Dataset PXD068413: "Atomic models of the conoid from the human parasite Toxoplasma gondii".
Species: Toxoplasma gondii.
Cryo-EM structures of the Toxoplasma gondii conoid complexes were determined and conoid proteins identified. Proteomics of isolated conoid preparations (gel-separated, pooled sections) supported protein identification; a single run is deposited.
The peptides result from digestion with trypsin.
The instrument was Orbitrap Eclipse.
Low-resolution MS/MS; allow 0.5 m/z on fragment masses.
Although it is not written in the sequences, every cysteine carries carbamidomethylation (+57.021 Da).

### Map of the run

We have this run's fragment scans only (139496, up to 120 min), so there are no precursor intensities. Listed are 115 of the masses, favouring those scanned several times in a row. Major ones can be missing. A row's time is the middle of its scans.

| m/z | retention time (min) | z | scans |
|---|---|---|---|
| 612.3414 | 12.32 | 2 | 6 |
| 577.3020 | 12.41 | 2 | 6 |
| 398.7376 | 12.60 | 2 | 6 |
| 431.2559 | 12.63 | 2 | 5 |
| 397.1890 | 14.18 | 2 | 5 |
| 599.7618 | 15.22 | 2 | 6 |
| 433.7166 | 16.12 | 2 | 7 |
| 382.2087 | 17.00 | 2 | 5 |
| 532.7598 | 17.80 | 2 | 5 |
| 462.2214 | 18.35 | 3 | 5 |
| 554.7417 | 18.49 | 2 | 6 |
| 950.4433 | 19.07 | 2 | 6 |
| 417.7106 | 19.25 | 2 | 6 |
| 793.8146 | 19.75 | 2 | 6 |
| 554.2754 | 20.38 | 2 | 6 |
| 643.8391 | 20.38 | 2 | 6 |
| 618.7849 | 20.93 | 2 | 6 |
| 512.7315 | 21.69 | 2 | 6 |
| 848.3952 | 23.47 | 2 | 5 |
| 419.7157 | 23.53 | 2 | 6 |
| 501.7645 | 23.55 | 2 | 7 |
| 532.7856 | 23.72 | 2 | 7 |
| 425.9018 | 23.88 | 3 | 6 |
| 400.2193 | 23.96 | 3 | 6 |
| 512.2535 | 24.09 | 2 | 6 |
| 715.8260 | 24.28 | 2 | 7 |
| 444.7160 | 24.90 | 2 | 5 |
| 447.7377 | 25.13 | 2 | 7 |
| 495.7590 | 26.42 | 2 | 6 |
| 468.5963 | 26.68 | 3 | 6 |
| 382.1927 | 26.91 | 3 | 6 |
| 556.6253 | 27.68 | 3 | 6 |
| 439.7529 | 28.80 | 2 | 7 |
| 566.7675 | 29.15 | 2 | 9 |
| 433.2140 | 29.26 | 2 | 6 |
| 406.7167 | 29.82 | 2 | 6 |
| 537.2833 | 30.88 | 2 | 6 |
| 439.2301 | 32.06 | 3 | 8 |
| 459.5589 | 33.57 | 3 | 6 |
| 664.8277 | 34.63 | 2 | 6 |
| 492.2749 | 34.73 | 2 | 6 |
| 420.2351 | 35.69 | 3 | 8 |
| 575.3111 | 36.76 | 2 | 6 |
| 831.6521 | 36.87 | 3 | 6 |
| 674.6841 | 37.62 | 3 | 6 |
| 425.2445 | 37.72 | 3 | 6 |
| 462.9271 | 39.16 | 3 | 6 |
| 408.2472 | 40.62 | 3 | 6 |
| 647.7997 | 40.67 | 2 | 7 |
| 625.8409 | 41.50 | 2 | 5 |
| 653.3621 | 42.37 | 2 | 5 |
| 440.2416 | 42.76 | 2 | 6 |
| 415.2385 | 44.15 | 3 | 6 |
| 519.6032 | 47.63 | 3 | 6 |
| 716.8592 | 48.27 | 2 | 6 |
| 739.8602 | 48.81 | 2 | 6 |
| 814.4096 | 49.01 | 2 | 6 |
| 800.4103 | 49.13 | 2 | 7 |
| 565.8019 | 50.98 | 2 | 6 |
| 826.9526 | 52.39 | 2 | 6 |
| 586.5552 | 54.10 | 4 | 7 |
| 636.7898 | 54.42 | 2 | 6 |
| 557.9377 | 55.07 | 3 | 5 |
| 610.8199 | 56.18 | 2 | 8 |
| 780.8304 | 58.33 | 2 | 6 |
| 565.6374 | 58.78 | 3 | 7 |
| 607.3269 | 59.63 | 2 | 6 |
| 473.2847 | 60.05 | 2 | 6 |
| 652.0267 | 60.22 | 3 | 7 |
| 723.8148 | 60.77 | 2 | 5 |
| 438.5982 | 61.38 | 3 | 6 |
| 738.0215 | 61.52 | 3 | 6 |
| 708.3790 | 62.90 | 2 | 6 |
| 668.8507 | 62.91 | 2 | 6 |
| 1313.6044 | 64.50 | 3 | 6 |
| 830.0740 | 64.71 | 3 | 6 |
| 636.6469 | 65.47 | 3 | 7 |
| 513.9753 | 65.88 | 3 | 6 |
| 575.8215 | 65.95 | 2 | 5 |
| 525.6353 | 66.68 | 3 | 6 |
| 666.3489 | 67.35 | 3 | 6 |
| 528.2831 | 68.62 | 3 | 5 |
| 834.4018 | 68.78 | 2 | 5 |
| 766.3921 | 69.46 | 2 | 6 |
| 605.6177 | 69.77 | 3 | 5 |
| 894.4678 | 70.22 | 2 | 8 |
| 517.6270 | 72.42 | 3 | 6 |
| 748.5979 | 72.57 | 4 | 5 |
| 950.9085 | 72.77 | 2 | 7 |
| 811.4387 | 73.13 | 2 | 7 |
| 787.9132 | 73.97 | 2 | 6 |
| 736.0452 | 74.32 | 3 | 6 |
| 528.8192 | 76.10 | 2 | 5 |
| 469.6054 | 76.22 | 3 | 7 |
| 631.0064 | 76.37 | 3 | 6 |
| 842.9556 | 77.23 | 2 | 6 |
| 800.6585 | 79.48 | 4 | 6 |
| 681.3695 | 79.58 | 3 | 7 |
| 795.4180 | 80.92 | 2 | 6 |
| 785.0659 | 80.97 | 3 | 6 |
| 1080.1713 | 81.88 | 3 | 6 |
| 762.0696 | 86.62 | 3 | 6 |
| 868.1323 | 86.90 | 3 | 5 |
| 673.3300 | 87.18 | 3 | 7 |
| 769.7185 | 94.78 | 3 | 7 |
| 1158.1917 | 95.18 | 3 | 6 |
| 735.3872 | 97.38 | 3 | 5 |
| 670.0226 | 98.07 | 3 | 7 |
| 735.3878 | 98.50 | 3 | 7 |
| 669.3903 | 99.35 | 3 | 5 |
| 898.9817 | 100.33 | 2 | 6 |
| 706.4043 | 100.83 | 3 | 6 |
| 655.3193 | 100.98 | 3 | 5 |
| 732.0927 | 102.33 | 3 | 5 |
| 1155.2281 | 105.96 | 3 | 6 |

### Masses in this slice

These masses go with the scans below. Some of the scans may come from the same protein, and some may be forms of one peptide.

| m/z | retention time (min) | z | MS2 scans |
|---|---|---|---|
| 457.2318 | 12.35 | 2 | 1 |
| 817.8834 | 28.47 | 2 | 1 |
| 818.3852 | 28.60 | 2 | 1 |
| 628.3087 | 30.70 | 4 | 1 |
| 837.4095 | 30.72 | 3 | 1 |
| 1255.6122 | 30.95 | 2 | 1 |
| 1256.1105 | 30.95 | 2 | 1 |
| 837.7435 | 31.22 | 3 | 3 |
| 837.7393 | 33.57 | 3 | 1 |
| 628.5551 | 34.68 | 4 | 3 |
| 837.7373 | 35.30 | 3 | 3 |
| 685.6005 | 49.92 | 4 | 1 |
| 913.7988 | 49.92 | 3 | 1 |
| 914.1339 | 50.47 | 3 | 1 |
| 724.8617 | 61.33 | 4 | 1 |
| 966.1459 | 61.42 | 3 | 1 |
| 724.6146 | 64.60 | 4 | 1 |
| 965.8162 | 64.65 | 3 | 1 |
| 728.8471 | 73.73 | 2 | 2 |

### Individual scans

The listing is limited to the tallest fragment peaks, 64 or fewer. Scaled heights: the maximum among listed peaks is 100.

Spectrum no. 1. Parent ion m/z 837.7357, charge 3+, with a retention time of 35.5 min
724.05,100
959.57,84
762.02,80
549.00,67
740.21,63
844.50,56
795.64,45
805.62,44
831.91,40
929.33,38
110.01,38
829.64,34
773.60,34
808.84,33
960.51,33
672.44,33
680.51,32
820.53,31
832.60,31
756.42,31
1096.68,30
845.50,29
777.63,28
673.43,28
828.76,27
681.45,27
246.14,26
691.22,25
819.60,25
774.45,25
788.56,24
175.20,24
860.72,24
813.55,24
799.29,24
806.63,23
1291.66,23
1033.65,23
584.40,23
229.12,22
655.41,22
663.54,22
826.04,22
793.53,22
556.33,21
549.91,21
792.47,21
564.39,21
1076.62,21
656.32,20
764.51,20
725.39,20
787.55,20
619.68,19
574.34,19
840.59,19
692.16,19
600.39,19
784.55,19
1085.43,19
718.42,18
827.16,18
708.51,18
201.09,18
Fragment ions: 175.20 y1+, 672.44 y7+, 787.55 y8+, 844.50 y9+, 959.57 y10+, 1096.68 y11+, 549.00 y11++, 740.21 y15++, 860.72 y17++, 574.34 y17+++, 929.33 y18++, 1085.43 y21++, 724.05 y21+++, 762.02 y22+++, 229.12 b2+, 655.41 b6+, 792.47 b7+, 1033.65 b9+, 708.51 b13++, 201.09 a2+, 764.51 a7+, 584.40 y12++ or y6-NH3+, 831.91 parent-H2O+++, 110.01 immonium H, 845.50 y9+ M+1, 960.51 y10+ M+1
Hits:
1. VENPTNHIQPTLAHN[+0.9840]GDAGNPASR - good
2. VENPTNHIQPTLAHNGDAGN[+0.9840]PASR - speculative
Same sequence; the site is what is uncertain.
Protein: Uncharacterized protein (TGRH88_045330, A0A7J6K0H0)

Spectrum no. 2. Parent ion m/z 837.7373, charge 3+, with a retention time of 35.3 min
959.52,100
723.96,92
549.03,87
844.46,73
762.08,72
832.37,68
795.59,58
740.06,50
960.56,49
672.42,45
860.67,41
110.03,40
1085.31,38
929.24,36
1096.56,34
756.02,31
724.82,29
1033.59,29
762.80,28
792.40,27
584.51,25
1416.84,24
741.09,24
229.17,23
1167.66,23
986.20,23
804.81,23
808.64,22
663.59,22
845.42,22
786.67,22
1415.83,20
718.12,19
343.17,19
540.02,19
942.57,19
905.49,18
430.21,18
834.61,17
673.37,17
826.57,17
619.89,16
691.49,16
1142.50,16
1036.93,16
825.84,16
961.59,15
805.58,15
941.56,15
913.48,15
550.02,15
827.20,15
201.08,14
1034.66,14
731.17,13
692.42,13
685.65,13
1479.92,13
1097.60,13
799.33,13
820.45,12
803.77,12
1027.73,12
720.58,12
The same precursor as scan 1 and at about the same time. Shared peaks include that scan's y11+, y11++, y15++, y17++, y18++, y21++, y21+++ and y22+++.
Fragment ions: 430.21 y4+, 672.42 y7+, 844.46 y9+, 959.52 y10+, 1096.56 y11+, 549.03 y11++, 1167.66 y12+, 584.51 y12++, 740.06 y15++, 803.77 y16++, 860.67 y17++, 929.24 y18++, 619.89 y18+++, 986.20 y19++, 1036.93 y20++, 1085.31 y21++, 723.96 y21+++, 1142.50 y22++, 762.08 y22+++, 804.81 y23+++, 229.17 b2+, 343.17 b3+, 792.40 b7+, 905.49 b8+, 1033.59 b9+, 1415.83 b13+, 834.61 b15++, 941.56 y10-H2O+, 1027.73 y20-H2O++, 691.49 y14++ or y20+++, 110.03 immonium H, 673.37 y7+ M+1, 845.42 y9+ M+1, 960.56 y10+ M+1, 1034.66 b9+ M+1, 1097.60 y11+ M+1
Hits:
1. VENPTNHIQPTLAHN[+0.9840]GDAGNPASR - firm
Protein: Uncharacterized protein (TGRH88_045330, A0A7J6K0H0)

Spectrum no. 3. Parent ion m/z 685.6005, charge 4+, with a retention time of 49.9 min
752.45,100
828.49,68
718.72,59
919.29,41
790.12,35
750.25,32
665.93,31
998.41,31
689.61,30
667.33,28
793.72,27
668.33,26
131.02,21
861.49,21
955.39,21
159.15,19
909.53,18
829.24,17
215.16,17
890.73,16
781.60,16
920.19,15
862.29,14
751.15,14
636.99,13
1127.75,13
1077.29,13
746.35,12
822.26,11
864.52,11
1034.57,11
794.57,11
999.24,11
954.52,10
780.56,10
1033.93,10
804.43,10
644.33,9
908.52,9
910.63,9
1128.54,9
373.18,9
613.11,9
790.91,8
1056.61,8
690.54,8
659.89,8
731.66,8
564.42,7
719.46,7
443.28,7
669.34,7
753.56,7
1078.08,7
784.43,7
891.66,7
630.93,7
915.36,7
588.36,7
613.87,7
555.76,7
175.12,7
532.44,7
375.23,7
Fragment ions: 175.12 y1+, 750.25 y13++, 793.72 y14++, 890.73 y16++, 919.29 y17++, 954.52 y18++, 636.99 y18+++, 998.41 y19++, 665.93 y19+++, 1033.93 y20++, 689.61 y20+++, 1077.29 y21++, 718.72 y21+++, 1127.75 y22++, 752.45 y22+++, 790.12 y23+++, 828.49 y24+++, 159.15 b2+, 373.18 b4+, 131.02 a2+, 804.43 a9+
Hits:
1. SAVDLTSASAGGHSPSGYSRPQQLPIR - firm
Protein: Uncharacterized protein (TGRH88_045330, A0A7J6K0H0)

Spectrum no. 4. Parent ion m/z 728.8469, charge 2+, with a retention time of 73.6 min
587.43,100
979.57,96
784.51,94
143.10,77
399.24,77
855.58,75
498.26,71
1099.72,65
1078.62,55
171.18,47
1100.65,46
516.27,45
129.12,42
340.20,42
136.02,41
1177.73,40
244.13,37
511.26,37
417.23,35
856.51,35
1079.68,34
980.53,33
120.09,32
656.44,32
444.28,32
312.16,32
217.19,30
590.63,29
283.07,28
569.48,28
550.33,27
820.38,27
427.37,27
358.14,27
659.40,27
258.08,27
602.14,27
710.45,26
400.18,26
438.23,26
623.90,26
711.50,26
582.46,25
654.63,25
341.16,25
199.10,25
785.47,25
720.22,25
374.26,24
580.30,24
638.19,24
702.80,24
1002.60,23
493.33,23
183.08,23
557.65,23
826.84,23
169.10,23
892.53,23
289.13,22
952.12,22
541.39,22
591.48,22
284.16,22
Fragment ions: 498.26 y4+, 656.44 y6+, 784.51 y8+, 855.58 y9+, 1002.60 y10+, 1099.72 y11+, 550.33 y11++, 244.13 b2+, 358.14 b3+, 602.14 b5+, 129.12 y1-H2O+, 582.46 y5-NH3+, 710.45 y7-NH3+, 340.20 b3-H2O+, 438.23 b4-NH3+, 427.37 a4+, 720.22 parent-H2O++, 120.09 immonium F, 785.47 y8+ M+1, 856.51 y9+ M+1, 1100.65 y11+ M+1
Hits:
1. ENNPFAGAGTGFFK - firm
Protein: Nuclear cap-binding protein subunit 2 (TGME49_289560, A0A125YFB2)

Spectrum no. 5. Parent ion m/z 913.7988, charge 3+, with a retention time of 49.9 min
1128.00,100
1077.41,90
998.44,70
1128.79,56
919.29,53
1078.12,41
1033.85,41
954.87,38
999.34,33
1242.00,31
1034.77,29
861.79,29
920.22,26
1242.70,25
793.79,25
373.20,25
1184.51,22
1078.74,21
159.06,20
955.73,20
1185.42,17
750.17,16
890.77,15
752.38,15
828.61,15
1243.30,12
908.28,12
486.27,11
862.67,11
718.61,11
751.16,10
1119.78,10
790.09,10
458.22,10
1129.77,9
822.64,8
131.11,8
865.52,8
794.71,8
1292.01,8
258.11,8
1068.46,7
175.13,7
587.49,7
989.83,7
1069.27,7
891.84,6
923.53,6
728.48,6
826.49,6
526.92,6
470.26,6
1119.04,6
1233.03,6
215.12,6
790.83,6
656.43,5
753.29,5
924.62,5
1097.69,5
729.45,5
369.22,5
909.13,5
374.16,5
Same neutral mass as scan 3, at another charge and at about the same time. Recurring here: that scan's y18++, y19++, y20++, y21++, y21+++, y22++, y22+++ and y23+++.
Fragment ions: 175.13 y1+, 750.17 y13++, 793.79 y14++, 890.77 y16++, 919.29 y17++, 954.87 y18++, 998.44 y19++, 1033.85 y20++, 1077.41 y21++, 718.61 y21+++, 1128.00 y22++, 752.38 y22+++, 1184.51 y23++, 790.09 y23+++, 1242.00 y24++, 159.06 b2+, 258.11 b3+, 373.20 b4+, 486.27 b5+, 587.49 b6+, 656.43 b7-H2O+, 131.11 a2+, 458.22 a5+, 374.16 b4+ M+1
Hits:
1. SAVDLTSASAGGHSPSGYSRPQQLPIR - firm
Protein: Uncharacterized protein (TGRH88_045330, A0A7J6K0H0)

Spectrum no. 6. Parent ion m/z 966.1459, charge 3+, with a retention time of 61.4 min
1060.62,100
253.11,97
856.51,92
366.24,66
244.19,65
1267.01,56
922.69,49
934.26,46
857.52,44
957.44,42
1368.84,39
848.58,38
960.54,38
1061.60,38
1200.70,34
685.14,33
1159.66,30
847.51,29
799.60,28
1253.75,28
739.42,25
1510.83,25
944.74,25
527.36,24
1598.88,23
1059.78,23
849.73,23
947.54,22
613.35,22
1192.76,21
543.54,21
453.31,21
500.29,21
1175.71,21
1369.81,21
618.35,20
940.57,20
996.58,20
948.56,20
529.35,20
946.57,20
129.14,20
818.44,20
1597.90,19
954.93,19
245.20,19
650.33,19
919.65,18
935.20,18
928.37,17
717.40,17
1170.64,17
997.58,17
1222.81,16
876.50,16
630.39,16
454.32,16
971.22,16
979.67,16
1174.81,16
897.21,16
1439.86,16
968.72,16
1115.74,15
Fragment ions: 618.35 y6+, 847.51 y8+, 946.57 y9+, 1059.78 y10+, 1253.75 y12+, 1368.84 y13+, 685.14 y13++, 1439.86 y14+, 1510.83 y15+, 1597.90 y16+, 799.60 y16++, 922.69 y18++, 1222.81 y24++, 253.11 b2+, 366.24 b3+, 453.31 b4+, 739.42 b7+, 940.57 b9+, 527.36 b10++, 1200.70 b11+, 919.65 b18++, 129.14 y1-H2O+, 1174.81 b23-H2O++, 650.33 b6-H2O+ or b12++, 960.54 parent-H2O+++, 1369.81 y13+ M+1, 1598.88 y16+ M+1
Hits:
1. DHLSSQANSLFVSAAN[+0.9840]GHLVTQSQGQAK - firm
Protein: Uncharacterized protein (TGRH88_045330, A0A7J6K0H0)

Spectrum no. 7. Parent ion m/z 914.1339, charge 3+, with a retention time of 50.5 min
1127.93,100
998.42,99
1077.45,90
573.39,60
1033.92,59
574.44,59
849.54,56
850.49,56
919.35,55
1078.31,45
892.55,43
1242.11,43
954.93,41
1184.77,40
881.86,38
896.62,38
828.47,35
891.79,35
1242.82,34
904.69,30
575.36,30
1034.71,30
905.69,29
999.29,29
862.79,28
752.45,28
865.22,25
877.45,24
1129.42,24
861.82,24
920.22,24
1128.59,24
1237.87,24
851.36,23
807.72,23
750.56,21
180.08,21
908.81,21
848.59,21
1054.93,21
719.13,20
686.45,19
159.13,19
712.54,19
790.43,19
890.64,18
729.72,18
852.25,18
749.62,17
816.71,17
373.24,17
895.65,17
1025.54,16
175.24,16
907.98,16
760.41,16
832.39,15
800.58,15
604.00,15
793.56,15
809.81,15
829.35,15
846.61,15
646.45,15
Fragment ions: 175.24 y1+, 793.56 y14++, 861.82 y15++, 890.64 y16++, 919.35 y17++, 954.93 y18++, 998.42 y19++, 1033.92 y20++, 1077.45 y21++, 1127.93 y22++, 1242.11 y24++, 828.47 y24+++, 159.13 b2+, 373.24 b4+, 832.39 b9+, 907.98 parent-H2O+++
Hits:
1. SAVDLTSASAGGHSPSGYSRPQQLPIR selected as M+1 - tentative
2. SAVDLTSASAGGHSPSGYSRPQ[+0.9840]QLPIR - speculative
3. SAVDLTSASAGGHSPSGYSRPQQ[+0.9840]LPIR - speculative
The extra dalton could be deamidation or an isotope peak.
Protein: Uncharacterized protein (TGRH88_045330, A0A7J6K0H0)

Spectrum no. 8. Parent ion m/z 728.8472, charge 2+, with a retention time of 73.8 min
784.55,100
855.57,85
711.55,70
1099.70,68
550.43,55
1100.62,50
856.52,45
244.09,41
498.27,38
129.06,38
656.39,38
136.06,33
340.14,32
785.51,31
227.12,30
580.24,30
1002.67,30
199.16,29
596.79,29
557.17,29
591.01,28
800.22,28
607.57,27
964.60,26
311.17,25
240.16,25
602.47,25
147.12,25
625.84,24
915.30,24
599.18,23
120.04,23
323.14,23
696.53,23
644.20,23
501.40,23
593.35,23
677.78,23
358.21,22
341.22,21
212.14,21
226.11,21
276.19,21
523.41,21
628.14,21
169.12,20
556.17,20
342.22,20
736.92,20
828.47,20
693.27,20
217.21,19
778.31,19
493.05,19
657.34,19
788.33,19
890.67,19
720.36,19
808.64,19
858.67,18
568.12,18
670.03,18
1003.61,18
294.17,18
The same precursor as scan 4 and at about the same time. Recurring here: that scan's b3+, b5+, y4+, y8+, y9+, y10+, y11+ and y11++.
Fragment ions: 147.12 y1+, 294.17 y2+, 498.27 y4+, 784.55 y8+, 855.57 y9+, 1002.67 y10+, 1099.70 y11+, 550.43 y11++, 607.57 y12++, 244.09 b2+, 358.21 b3+, 602.47 b5+, 276.19 y2-H2O+, 226.11 b2-H2O+, 227.12 b2-NH3+, 656.39 y6+ or b6-NH3+, 785.51 y8+ M+1, 856.52 y9+ M+1, 1003.61 y10+ M+1, 1100.62 y11+ M+1
Hits:
1. ENNPFAGAGTGFFK - firm
Protein: Nuclear cap-binding protein subunit 2 (TGME49_289560, A0A125YFB2)

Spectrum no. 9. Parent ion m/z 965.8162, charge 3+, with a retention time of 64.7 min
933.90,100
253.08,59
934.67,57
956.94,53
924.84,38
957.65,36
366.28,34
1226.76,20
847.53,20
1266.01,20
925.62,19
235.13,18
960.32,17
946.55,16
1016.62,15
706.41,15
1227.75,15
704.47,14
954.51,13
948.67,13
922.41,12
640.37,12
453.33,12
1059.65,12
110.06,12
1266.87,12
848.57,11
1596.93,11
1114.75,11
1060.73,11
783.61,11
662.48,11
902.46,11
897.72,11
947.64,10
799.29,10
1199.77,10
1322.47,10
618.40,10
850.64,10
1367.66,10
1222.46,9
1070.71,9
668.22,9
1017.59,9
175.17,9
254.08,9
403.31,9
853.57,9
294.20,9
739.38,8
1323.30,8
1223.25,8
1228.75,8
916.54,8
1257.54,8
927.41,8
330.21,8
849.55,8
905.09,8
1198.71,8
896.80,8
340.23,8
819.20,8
Relative to scan 6, the neutral mass is about 0.99 Da lighter. Shared peaks include that scan's b4+, b7+, y6+, y8+, y9+, y10+, y16++ and y24++.
Fragment ions: 403.31 y4+, 618.40 y6+, 847.53 y8+, 946.55 y9+, 1059.65 y10+, 1367.66 y13+, 1596.93 y16+, 799.29 y16++, 1114.75 y22++, 1222.46 y24++, 1266.01 y25++, 1322.47 y26++, 253.08 b2+, 366.28 b3+, 453.33 b4+, 739.38 b7+, 853.57 b8+, 850.64 b17++, 235.13 b2-H2O+, 640.37 a6+, 922.41 b9-H2O+ or y18++, 110.06 immonium H, 947.64 y9+ M+1
Hits:
1. DHLSSQANSLFVSAANGHLVTQSQGQAK - firm
Protein: Uncharacterized protein (TGRH88_045330, A0A7J6K0H0)

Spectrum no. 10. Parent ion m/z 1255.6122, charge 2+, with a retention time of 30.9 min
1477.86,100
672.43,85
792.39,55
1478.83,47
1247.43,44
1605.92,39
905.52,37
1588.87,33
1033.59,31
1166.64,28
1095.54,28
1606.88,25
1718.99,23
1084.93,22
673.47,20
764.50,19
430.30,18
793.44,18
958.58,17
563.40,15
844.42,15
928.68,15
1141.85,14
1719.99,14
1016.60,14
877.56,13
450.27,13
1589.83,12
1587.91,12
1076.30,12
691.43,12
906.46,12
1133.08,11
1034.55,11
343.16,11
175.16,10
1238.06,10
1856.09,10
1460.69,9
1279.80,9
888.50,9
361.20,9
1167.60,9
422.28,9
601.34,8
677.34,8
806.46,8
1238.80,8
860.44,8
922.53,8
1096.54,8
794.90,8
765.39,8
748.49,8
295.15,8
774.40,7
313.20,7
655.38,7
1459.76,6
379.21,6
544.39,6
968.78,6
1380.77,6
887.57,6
Against scan 1, this peptide measures about 0.98 Da lighter. Shared peaks include scan 1's b7+, b9+, y1+, y7+, y9+ and y21++.
Fragment ions: 175.16 y1+, 430.30 y4+, 544.39 y5+, 601.34 y6+, 672.43 y7+, 844.42 y9+, 958.58 y10+, 1095.54 y11+, 1166.64 y12+, 1279.80 y13+, 1380.77 y14+, 1477.86 y15+, 1605.92 y16+, 1718.99 y17+, 1856.09 y18+, 928.68 y18++, 1084.93 y21++, 1141.85 y22++, 343.16 b3+, 792.39 b7+, 905.52 b8+, 1033.59 b9+, 1459.76 y15-H2O+, 1460.69 y15-NH3+, 1587.91 y16-H2O+, 1588.87 y16-NH3+, 422.28 b4-H2O+, 774.40 b7-H2O+, 887.57 b8-H2O+, 888.50 b8-NH3+, 1016.60 b9-NH3+, 764.50 a7+, 877.56 a8+, 673.47 y7+ M+1, 793.44 b7+ M+1, 906.46 b8+ M+1, 1034.55 b9+ M+1, 1096.54 y11+ M+1, 1167.60 y12+ M+1, 1478.83 y15+ M+1, 1589.83 y16-NH3+ M+1, 1606.88 y16+ M+1, 1719.99 y17+ M+1
Hits:
1. VENPTNHIQPTLAHNGDAGNPASR - firm
Protein: Uncharacterized protein (TGRH88_045330, A0A7J6K0H0)

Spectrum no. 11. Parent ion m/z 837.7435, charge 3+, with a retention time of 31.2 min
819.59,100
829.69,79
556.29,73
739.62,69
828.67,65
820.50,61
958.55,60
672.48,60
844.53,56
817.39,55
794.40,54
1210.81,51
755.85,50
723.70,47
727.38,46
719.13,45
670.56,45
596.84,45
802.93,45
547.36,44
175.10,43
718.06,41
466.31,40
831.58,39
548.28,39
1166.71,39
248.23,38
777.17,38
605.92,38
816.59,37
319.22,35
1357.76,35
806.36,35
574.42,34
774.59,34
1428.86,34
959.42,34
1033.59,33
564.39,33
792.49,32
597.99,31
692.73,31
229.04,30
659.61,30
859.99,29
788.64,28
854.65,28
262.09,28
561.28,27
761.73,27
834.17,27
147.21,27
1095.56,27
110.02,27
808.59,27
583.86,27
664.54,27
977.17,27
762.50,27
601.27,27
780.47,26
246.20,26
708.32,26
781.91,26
Fragment ions: 175.10 y1+, 601.27 y6+, 672.48 y7+, 844.53 y9+, 958.55 y10+, 1095.56 y11+, 1166.71 y12+, 583.86 y12++, 739.62 y15++, 859.99 y17++, 723.70 y21+++, 761.73 y22+++, 792.49 b7+, 1033.59 b9+, 708.32 b13++, 777.17 b14++, 834.17 b15++, 831.58 parent-H2O+++, 110.02 immonium H, 959.42 y10+ M+1
Hits:
1. VENPTNHIQPTLAHNGDAGNPASR selected as M+1 - firm
Protein: Uncharacterized protein (TGRH88_045330, A0A7J6K0H0)

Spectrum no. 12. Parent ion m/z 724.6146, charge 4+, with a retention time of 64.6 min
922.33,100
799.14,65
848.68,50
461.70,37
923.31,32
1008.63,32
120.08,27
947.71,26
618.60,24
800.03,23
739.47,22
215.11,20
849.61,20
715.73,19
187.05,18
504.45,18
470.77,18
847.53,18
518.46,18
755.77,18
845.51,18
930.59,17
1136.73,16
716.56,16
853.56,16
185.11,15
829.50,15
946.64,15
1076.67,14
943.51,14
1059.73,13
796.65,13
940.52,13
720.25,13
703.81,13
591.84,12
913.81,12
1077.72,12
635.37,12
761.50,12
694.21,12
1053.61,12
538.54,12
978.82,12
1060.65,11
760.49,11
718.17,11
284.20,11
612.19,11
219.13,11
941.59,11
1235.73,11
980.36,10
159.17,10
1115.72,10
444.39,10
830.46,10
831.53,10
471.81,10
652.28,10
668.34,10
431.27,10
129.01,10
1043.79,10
Same neutral mass as scan 9, in a different charge state and at about the same time. The peaks in common include that scan's b7+, b8+, y6+, y8+, y9+, y10+ and y16++.
Fragment ions: 618.60 y6+, 847.53 y8+, 946.64 y9+, 1059.73 y10+, 755.77 y15++, 799.14 y16++, 848.68 y17++, 922.33 y18++, 978.82 y19++, 668.34 b6+, 739.47 b7+, 853.56 b8+, 940.52 b9+, 470.77 b9++, 1053.61 b10+, 694.21 b13++, 829.50 y8-H2O+, 1235.73 y12-H2O+, 120.08 immonium F, 830.46 y8-H2O+ M+1, 1060.65 y10+ M+1
Hits:
1. DHLSSQANSLFVSAANGHLVTQSQGQAK - firm
Protein: Uncharacterized protein (TGRH88_045330, A0A7J6K0H0)

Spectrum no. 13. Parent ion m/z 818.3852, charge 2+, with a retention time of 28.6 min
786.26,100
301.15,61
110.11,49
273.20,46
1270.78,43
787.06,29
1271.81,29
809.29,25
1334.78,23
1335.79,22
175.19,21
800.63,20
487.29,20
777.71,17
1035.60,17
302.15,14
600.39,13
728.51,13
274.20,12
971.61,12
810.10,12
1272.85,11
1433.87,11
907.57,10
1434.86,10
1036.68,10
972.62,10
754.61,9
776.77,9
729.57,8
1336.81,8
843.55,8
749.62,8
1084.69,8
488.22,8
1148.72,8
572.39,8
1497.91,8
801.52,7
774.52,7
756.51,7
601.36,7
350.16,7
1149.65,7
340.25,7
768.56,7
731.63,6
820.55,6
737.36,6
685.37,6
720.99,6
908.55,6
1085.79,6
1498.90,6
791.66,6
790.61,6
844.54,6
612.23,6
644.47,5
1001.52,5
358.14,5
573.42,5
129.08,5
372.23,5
Fragment ions: 175.19 y1+, 820.55 y7+, 907.57 y8+, 1035.60 y9+, 1148.72 y10+, 1334.78 y12+, 1497.91 y13+, 301.15 b2+, 358.14 b3+, 487.29 b4+, 600.39 b5+, 728.51 b6+, 372.23 y3-NH3+, 340.25 b3-H2O+, 273.20 a2+, 572.39 a5+, 749.62 y13++ or y6+, 809.29 parent-H2O++, 488.22 b4+ M+1, 601.36 b5+ M+1, 908.55 y8+ M+1, 1036.68 y9+ M+1, 1149.65 y10+ M+1, 1335.79 y12+ M+1, 1498.90 y13+ M+1
Hits:
1. HYGEIQSANVM[+15.9949]VDR selected as M+1 - firm
Protein: RNA recognition motif-containing protein (TGME49_264610, S8EZL6)

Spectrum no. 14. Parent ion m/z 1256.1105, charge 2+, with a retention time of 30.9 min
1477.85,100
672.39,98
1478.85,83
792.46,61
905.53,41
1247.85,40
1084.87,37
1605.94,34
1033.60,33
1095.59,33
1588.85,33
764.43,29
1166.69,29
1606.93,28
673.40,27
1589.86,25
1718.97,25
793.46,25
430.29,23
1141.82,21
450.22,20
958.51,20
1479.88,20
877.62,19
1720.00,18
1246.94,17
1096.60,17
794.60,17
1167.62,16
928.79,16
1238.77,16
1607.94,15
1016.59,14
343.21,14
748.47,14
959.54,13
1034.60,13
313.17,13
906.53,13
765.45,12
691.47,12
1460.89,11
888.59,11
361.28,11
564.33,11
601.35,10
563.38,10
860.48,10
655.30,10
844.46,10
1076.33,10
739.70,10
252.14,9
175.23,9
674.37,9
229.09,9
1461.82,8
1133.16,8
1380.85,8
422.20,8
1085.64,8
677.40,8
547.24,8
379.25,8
Fragment ions: 175.23 y1+, 430.29 y4+, 601.35 y6+, 672.39 y7+, 844.46 y9+, 958.51 y10+, 1095.59 y11+, 1166.69 y12+, 1380.85 y14+, 1477.85 y15+, 739.70 y15++, 1605.94 y16+, 1718.97 y17+, 928.79 y18++, 1084.87 y21++, 1141.82 y22++, 229.09 b2+, 343.21 b3+, 655.30 b6+, 792.46 b7+, 905.53 b8+, 1033.60 b9+, 1588.85 y16-NH3+, 422.20 b4-H2O+, 888.59 b8-NH3+, 1016.59 b9-NH3+, 764.43 a7+, 877.62 a8+, 1246.94 parent-H2O++, 673.40 y7+ M+1, 793.46 b7+ M+1, 906.53 b8+ M+1, 959.54 y10+ M+1, 1034.60 b9+ M+1, 1096.60 y11+ M+1, 1167.62 y12+ M+1, 1478.85 y15+ M+1, 1589.86 y16-NH3+ M+1, 1606.93 y16+ M+1, 1720.00 y17+ M+1
Hits:
1. VENPTNHIQPTLAHNGDAGNPASR selected as M+1 - tentative
2. VENPTNHIQPTLAHN[+0.9840]GDAGNPASR - speculative
The extra dalton could be deamidation or an isotope peak.
Protein: Uncharacterized protein (TGRH88_045330, A0A7J6K0H0)

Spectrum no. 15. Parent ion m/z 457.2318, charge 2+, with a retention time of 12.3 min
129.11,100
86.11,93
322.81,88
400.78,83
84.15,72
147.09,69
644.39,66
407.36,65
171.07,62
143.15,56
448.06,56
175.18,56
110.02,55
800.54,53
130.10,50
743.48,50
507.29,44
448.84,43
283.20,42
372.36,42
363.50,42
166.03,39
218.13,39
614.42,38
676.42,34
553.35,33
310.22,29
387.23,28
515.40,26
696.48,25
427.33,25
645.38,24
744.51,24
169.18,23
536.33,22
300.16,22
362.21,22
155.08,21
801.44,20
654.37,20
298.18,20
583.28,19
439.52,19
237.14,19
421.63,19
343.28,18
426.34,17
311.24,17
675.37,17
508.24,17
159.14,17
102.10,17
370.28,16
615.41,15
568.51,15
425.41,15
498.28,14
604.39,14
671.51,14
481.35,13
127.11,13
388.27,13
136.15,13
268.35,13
Fragment ions: 147.09 y1+, 218.13 y2+, 507.29 y4+, 644.39 y5+, 322.81 y5++, 743.48 y6+, 372.36 y6++, 800.54 y7+, 400.78 y7++, 171.07 b2+, 407.36 b4+, 696.48 b6+, 129.11 y1-H2O+, 143.15 a2+, 448.06 parent-H2O++, 110.02 immonium H, 508.24 y4+ M+1, 645.38 y5+ M+1, 744.51 y6+ M+1, 801.44 y7+ M+1
Hits:
1. LGVHCEAK - firm
Protein: RNA recognition motif-containing protein (TGME49_264610, S8EZL6)

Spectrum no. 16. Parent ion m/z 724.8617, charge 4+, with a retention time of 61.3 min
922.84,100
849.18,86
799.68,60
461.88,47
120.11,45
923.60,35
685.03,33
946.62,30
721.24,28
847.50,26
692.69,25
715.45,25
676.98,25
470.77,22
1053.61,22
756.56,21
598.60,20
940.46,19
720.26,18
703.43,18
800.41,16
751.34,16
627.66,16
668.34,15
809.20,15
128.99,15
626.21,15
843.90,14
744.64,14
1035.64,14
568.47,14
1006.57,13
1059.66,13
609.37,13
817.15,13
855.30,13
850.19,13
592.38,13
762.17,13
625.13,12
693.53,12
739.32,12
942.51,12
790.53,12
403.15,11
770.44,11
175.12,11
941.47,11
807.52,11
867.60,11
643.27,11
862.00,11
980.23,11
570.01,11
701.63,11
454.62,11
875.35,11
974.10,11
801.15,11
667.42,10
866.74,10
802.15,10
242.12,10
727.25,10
The same neutral mass as scan 6, in a different charge state and at about the same time. Shared peaks include that scan's b7+, b9+, y8+, y9+, y10+, y13++, y16++ and y18++.
Fragment ions: 403.15 y4+, 847.50 y8+, 946.62 y9+, 1059.66 y10+, 685.03 y13++, 799.68 y16++, 849.18 y17++, 922.84 y18++, 668.34 b6+, 739.32 b7+, 940.46 b9+, 470.77 b9++, 1053.61 b10+, 120.11 immonium F, 941.47 b9+ M+1
Hits:
1. DHLSSQANSLFVSAAN[+0.9840]GHLVTQSQGQAK - good
Protein: Uncharacterized protein (TGRH88_045330, A0A7J6K0H0)

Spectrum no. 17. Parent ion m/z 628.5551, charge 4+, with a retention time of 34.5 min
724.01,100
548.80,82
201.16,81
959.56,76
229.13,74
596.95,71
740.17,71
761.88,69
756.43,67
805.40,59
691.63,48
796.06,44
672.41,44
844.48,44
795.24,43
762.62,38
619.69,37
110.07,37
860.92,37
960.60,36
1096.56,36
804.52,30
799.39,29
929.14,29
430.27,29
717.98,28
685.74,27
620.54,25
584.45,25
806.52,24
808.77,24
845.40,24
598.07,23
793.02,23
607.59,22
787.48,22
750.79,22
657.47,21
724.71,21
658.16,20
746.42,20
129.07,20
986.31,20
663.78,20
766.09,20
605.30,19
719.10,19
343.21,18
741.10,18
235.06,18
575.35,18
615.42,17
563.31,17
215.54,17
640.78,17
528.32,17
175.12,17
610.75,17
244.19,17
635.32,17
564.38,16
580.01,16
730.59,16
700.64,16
Same neutral mass as scan 2, at another charge. Shared peaks include that scan's y12++, y15++, y17++, y18++, y18+++, y19++, y21+++ and y22+++.
Fragment ions: 175.12 y1+, 430.27 y4+, 672.41 y7+, 787.48 y8+, 844.48 y9+, 959.56 y10+, 1096.56 y11+, 548.80 y11++, 584.45 y12++, 640.78 y13++, 691.63 y14++, 740.17 y15++, 860.92 y17++, 929.14 y18++, 619.69 y18+++, 986.31 y19++, 724.01 y21+++, 761.88 y22+++, 229.13 b2+, 343.21 b3+, 244.19 y2-H2O+, 201.16 a2+, 110.07 immonium H, 845.40 y9+ M+1, 960.60 y10+ M+1
Hits:
1. VENPTNHIQPTLAHN[+0.9840]GDAGNPASR - good
Protein: Uncharacterized protein (TGRH88_045330, A0A7J6K0H0)

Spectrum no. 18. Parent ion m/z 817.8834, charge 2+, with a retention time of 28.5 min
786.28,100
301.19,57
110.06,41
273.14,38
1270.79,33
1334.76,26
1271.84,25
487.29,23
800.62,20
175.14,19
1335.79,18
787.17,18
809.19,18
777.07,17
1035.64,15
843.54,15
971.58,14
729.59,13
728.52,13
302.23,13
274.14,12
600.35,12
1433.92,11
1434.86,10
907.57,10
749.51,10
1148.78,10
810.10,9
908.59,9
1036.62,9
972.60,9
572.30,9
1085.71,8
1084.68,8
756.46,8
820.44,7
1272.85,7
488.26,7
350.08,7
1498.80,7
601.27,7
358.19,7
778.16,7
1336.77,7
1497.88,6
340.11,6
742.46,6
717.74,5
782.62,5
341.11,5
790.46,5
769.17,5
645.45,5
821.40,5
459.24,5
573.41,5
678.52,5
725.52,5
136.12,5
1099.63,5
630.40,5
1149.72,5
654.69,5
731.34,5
Fragment ions: 175.14 y1+, 749.51 y6+, 820.44 y7+, 907.57 y8+, 1035.64 y9+, 1148.78 y10+, 1334.76 y12+, 1497.88 y13+, 301.19 b2+, 358.19 b3+, 487.29 b4+, 600.35 b5+, 728.52 b6+, 1099.63 b10+, 731.34 y6-H2O+, 630.40 y11-H2O++, 340.11 b3-H2O+, 273.14 a2+, 459.24 a4+, 572.30 a5+, 809.19 parent-H2O++, 136.12 immonium Y, 488.26 b4+ M+1, 821.40 y7+ M+1, 1036.62 y9+ M+1, 1149.72 y10+ M+1, 1335.79 y12+ M+1, 1498.80 y13+ M+1
Hits:
1. HYGEIQSANVM[+15.9949]VDR - firm
Protein: RNA recognition motif-containing protein (TGME49_264610, S8EZL6)

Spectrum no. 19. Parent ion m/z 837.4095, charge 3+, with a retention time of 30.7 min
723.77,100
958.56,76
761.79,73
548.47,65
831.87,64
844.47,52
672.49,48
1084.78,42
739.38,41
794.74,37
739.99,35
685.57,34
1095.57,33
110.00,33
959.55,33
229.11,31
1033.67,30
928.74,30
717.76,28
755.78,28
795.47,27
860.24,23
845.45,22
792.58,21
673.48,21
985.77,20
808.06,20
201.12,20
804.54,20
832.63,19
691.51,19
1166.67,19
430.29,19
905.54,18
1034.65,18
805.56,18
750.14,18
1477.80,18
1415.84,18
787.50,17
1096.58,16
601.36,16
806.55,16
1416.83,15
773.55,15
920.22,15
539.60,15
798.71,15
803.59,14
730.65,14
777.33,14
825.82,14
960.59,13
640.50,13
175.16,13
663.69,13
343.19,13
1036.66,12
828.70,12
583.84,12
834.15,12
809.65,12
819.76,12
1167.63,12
Same neutral mass as scan 10, at another charge and at about the same time. Recurring here: that scan's y7+, y9+, y10+, y11+, y12+, y15+, y18++ and y21++.
Fragment ions: 175.16 y1+, 430.29 y4+, 601.36 y6+, 672.49 y7+, 787.50 y8+, 844.47 y9+, 958.56 y10+, 1095.57 y11+, 548.47 y11++, 1166.67 y12+, 583.84 y12++, 640.50 y13++, 1477.80 y15+, 739.38 y15++, 803.59 y16++, 860.24 y17++, 928.74 y18++, 985.77 y19++, 1084.78 y21++, 723.77 y21+++, 761.79 y22+++, 804.54 y23+++, 229.11 b2+, 343.19 b3+, 792.58 b7+, 905.54 b8+, 1033.67 b9+, 1415.84 b13+, 777.33 b14++, 834.15 b15++, 920.22 b17++, 730.65 y15-H2O++, 831.87 parent-H2O+++, 110.00 immonium H, 673.48 y7+ M+1, 845.45 y9+ M+1, 959.55 y10+ M+1, 1034.65 b9+ M+1, 1096.58 y11+ M+1, 1167.63 y12+ M+1, 1416.83 b13+ M+1
Hits:
1. VENPTNHIQPTLAHNGDAGNPASR - firm
Protein: Uncharacterized protein (TGRH88_045330, A0A7J6K0H0)

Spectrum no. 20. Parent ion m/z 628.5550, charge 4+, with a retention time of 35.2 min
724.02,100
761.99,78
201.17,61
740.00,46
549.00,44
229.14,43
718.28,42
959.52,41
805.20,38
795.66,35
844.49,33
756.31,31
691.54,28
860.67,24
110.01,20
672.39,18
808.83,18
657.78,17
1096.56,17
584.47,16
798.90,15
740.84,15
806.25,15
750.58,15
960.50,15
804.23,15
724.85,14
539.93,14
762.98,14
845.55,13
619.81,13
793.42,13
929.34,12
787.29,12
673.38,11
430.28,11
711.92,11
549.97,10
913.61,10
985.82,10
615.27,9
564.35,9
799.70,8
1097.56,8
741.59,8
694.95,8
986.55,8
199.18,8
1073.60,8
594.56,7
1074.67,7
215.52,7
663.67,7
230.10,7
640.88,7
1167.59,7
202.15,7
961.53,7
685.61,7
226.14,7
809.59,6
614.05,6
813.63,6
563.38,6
The same precursor as scan 17. The peaks in common include that scan's y13++, y14++, y15++, y17++, y18++, y18+++, y21+++ and y22+++.
Fragment ions: 430.28 y4+, 672.39 y7+, 844.49 y9+, 959.52 y10+, 1096.56 y11+, 549.00 y11++, 1167.59 y12+, 584.47 y12++, 640.88 y13++, 691.54 y14++, 740.00 y15++, 804.23 y16++, 860.67 y17++, 929.34 y18++, 619.81 y18+++, 657.78 y19+++, 724.02 y21+++, 761.99 y22+++, 805.20 y23+++, 229.14 b2+, 201.17 a2+, 110.01 immonium H, 845.55 y9+ M+1, 960.50 y10+ M+1, 1097.56 y11+ M+1
Hits:
1. VENPTNHIQPTLAHN[+0.9840]GDAGNPASR - good
Protein: Uncharacterized protein (TGRH88_045330, A0A7J6K0H0)

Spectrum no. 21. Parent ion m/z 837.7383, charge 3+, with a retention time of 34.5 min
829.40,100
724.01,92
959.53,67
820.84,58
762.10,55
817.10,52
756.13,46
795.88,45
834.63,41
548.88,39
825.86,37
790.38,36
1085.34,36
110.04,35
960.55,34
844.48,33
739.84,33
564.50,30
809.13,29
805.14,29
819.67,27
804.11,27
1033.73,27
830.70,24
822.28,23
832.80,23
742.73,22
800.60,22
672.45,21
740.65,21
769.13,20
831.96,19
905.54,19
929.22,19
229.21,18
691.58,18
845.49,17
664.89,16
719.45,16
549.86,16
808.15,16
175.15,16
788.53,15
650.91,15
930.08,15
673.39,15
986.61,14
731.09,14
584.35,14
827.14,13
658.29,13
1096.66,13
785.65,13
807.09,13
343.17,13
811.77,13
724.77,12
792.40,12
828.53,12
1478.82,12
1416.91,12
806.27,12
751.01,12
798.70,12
The same neutral mass as scan 17, at another charge and at about the same time. Shared peaks include scan 17's y9+, y10+, y11+, y11++, y15++, y18++, y21+++ and y22+++.
Fragment ions: 175.15 y1+, 672.45 y7+, 844.48 y9+, 959.53 y10+, 1096.66 y11+, 548.88 y11++, 1478.82 y15+, 739.84 y15++, 804.11 y16++, 929.22 y18++, 1085.34 y21++, 724.01 y21+++, 762.10 y22+++, 805.14 y23+++, 229.21 b2+, 343.17 b3+, 792.40 b7+, 905.54 b8+, 1033.73 b9+, 834.63 b15++, 751.01 b22+++, 731.09 y15-H2O++, 584.35 y12++ or y6-NH3+, 691.58 y14++ or y20+++, 831.96 parent-H2O+++, 110.04 immonium H, 845.49 y9+ M+1, 960.55 y10+ M+1
Hits:
1. VENPTNHIQPTLAHN[+0.9840]GDAGNPASR - tentative
2. VENPTNHIQPTLAHNGDAGN[+0.9840]PASR - speculative
Same sequence; the site is what is uncertain.
Protein: Uncharacterized protein (TGRH88_045330, A0A7J6K0H0), if the peptide is right

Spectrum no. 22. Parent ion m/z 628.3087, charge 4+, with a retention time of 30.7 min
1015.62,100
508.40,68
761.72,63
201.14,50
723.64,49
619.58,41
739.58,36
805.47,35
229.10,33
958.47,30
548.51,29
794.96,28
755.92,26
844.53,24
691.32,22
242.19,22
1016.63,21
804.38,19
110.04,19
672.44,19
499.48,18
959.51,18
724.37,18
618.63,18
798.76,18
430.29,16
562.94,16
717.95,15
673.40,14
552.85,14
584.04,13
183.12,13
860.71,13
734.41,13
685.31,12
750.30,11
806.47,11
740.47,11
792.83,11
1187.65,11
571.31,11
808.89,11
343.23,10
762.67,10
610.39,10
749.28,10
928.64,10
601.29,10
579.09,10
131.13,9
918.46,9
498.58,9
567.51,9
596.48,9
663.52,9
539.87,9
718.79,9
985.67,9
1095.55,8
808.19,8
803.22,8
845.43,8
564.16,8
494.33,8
The same neutral mass as scan 19, in a different charge state and at about the same time. Recurring here: that scan's y11+, y11++, y12++, y15++, y18++, y19++, y21+++ and y22+++.
Fragment ions: 430.29 y4+, 601.29 y6+, 672.44 y7+, 844.53 y9+, 958.47 y10+, 1095.55 y11+, 548.51 y11++, 584.04 y12++, 739.58 y15++, 928.64 y18++, 619.58 y18+++, 985.67 y19++, 723.64 y21+++, 761.72 y22+++, 229.10 b2+, 343.23 b3+, 1015.62 b9-H2O+, 201.14 a2+, 691.32 y20+++ or y14++, 110.04 immonium H, 845.43 y9+ M+1, 959.51 y10+ M+1, 1016.63 b9-H2O+ M+1
Hits:
1. VENPTNHIQPTLAHNGDAGNPASR - firm
Protein: Uncharacterized protein (TGRH88_045330, A0A7J6K0H0)

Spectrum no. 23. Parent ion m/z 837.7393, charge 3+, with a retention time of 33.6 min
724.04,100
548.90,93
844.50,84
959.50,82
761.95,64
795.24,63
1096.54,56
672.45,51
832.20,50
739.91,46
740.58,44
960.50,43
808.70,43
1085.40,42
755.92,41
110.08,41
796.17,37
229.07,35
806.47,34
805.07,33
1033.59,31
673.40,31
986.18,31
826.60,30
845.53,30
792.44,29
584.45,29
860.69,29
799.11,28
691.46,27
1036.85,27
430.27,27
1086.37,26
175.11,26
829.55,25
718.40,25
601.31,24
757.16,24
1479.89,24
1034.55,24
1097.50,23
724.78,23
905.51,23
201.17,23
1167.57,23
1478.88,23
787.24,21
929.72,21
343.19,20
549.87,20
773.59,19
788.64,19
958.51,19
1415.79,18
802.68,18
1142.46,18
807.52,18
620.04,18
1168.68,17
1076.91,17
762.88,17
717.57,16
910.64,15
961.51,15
Same neutral mass as scan 17, at another charge. Recurring here: that scan's y11++, y12++, y15++, y17++, y18+++, y19++, y21+++ and y22+++.
Fragment ions: 175.11 y1+, 430.27 y4+, 601.31 y6+, 672.45 y7+, 844.50 y9+, 959.50 y10+, 1096.54 y11+, 548.90 y11++, 1167.57 y12+, 584.45 y12++, 1478.88 y15+, 739.91 y15++, 860.69 y17++, 620.04 y18+++, 986.18 y19++, 1036.85 y20++, 1085.40 y21++, 724.04 y21+++, 1142.46 y22++, 761.95 y22+++, 805.07 y23+++, 229.07 b2+, 343.19 b3+, 792.44 b7+, 905.51 b8+, 1033.59 b9+, 1415.79 b13+, 201.17 a2+, 691.46 y14++ or y20+++, 832.20 parent-H2O+++, 110.08 immonium H, 845.53 y9+ M+1, 960.50 y10+ M+1, 1034.55 b9+ M+1, 1097.50 y11+ M+1, 1168.68 y12+ M+1, 1479.89 y15+ M+1
Hits:
1. VENPTNHIQPTLAHN[+0.9840]GDAGNPASR - firm
Protein: Uncharacterized protein (TGRH88_045330, A0A7J6K0H0)

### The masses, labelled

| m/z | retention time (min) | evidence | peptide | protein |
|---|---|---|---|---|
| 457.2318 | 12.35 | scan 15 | LGVHCEAK | RNA recognition motif-containing protein (S8EZL6) |
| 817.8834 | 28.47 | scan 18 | HYGEIQSANVM[+15.9949]VDR | RNA recognition motif-containing protein (S8EZL6) |
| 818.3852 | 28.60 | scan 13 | HYGEIQSANVM[+15.9949]VDR selected as M+1 | RNA recognition motif-containing protein (S8EZL6) |
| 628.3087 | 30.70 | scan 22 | VENPTNHIQPTLAHNGDAGNPASR | Uncharacterized protein (A0A7J6K0H0) |
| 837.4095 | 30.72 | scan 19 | VENPTNHIQPTLAHNGDAGNPASR | Uncharacterized protein (A0A7J6K0H0) |
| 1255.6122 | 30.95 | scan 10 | VENPTNHIQPTLAHNGDAGNPASR | Uncharacterized protein (A0A7J6K0H0) |
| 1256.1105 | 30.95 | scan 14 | VENPTNHIQPTLAHNGDAGNPASR selected as M+1 (uncertain) | Uncharacterized protein (A0A7J6K0H0) |
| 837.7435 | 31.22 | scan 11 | VENPTNHIQPTLAHNGDAGNPASR selected as M+1 | Uncharacterized protein (A0A7J6K0H0) |
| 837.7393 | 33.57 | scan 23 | VENPTNHIQPTLAHN[+0.9840]GDAGNPASR | Uncharacterized protein (A0A7J6K0H0) |
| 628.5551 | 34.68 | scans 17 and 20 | VENPTNHIQPTLAHN[+0.9840]GDAGNPASR | Uncharacterized protein (A0A7J6K0H0) |
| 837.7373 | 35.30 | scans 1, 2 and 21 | VENPTNHIQPTLAHN[+0.9840]GDAGNPASR | Uncharacterized protein (A0A7J6K0H0) |
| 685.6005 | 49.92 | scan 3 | SAVDLTSASAGGHSPSGYSRPQQLPIR | Uncharacterized protein (A0A7J6K0H0) |
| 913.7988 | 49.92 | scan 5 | SAVDLTSASAGGHSPSGYSRPQQLPIR | Uncharacterized protein (A0A7J6K0H0) |
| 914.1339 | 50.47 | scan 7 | SAVDLTSASAGGHSPSGYSRPQQLPIR selected as M+1 (uncertain) | Uncharacterized protein (A0A7J6K0H0) |
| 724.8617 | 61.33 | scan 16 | DHLSSQANSLFVSAAN[+0.9840]GHLVTQSQGQAK | Uncharacterized protein (A0A7J6K0H0) |
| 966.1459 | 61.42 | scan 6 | DHLSSQANSLFVSAAN[+0.9840]GHLVTQSQGQAK | Uncharacterized protein (A0A7J6K0H0) |
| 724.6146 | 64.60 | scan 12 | DHLSSQANSLFVSAANGHLVTQSQGQAK | Uncharacterized protein (A0A7J6K0H0) |
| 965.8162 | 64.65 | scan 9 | DHLSSQANSLFVSAANGHLVTQSQGQAK | Uncharacterized protein (A0A7J6K0H0) |
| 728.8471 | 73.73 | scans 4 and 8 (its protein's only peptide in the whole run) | ENNPFAGAGTGFFK | Nuclear cap-binding protein subunit 2 (A0A125YFB2) (rests on one peptide) |

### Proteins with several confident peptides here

- Scans 1, 2, 3, 5, 6, 7, 9, 10, 11, 12, 14, 16, 17, 19, 20, 22 and 23: 3 peptides of Uncharacterized protein (TGRH88_045330, A0A7J6K0H0). These scans cover residues 129-207 of its 1816 residues. Scan 21 may belong here too.
- Scans 13, 15 and 18: 2 peptides of RNA recognition motif-containing protein (TGME49_264610, S8EZL6). These scans cover residues 238-251 and 280-287 of its 430 residues.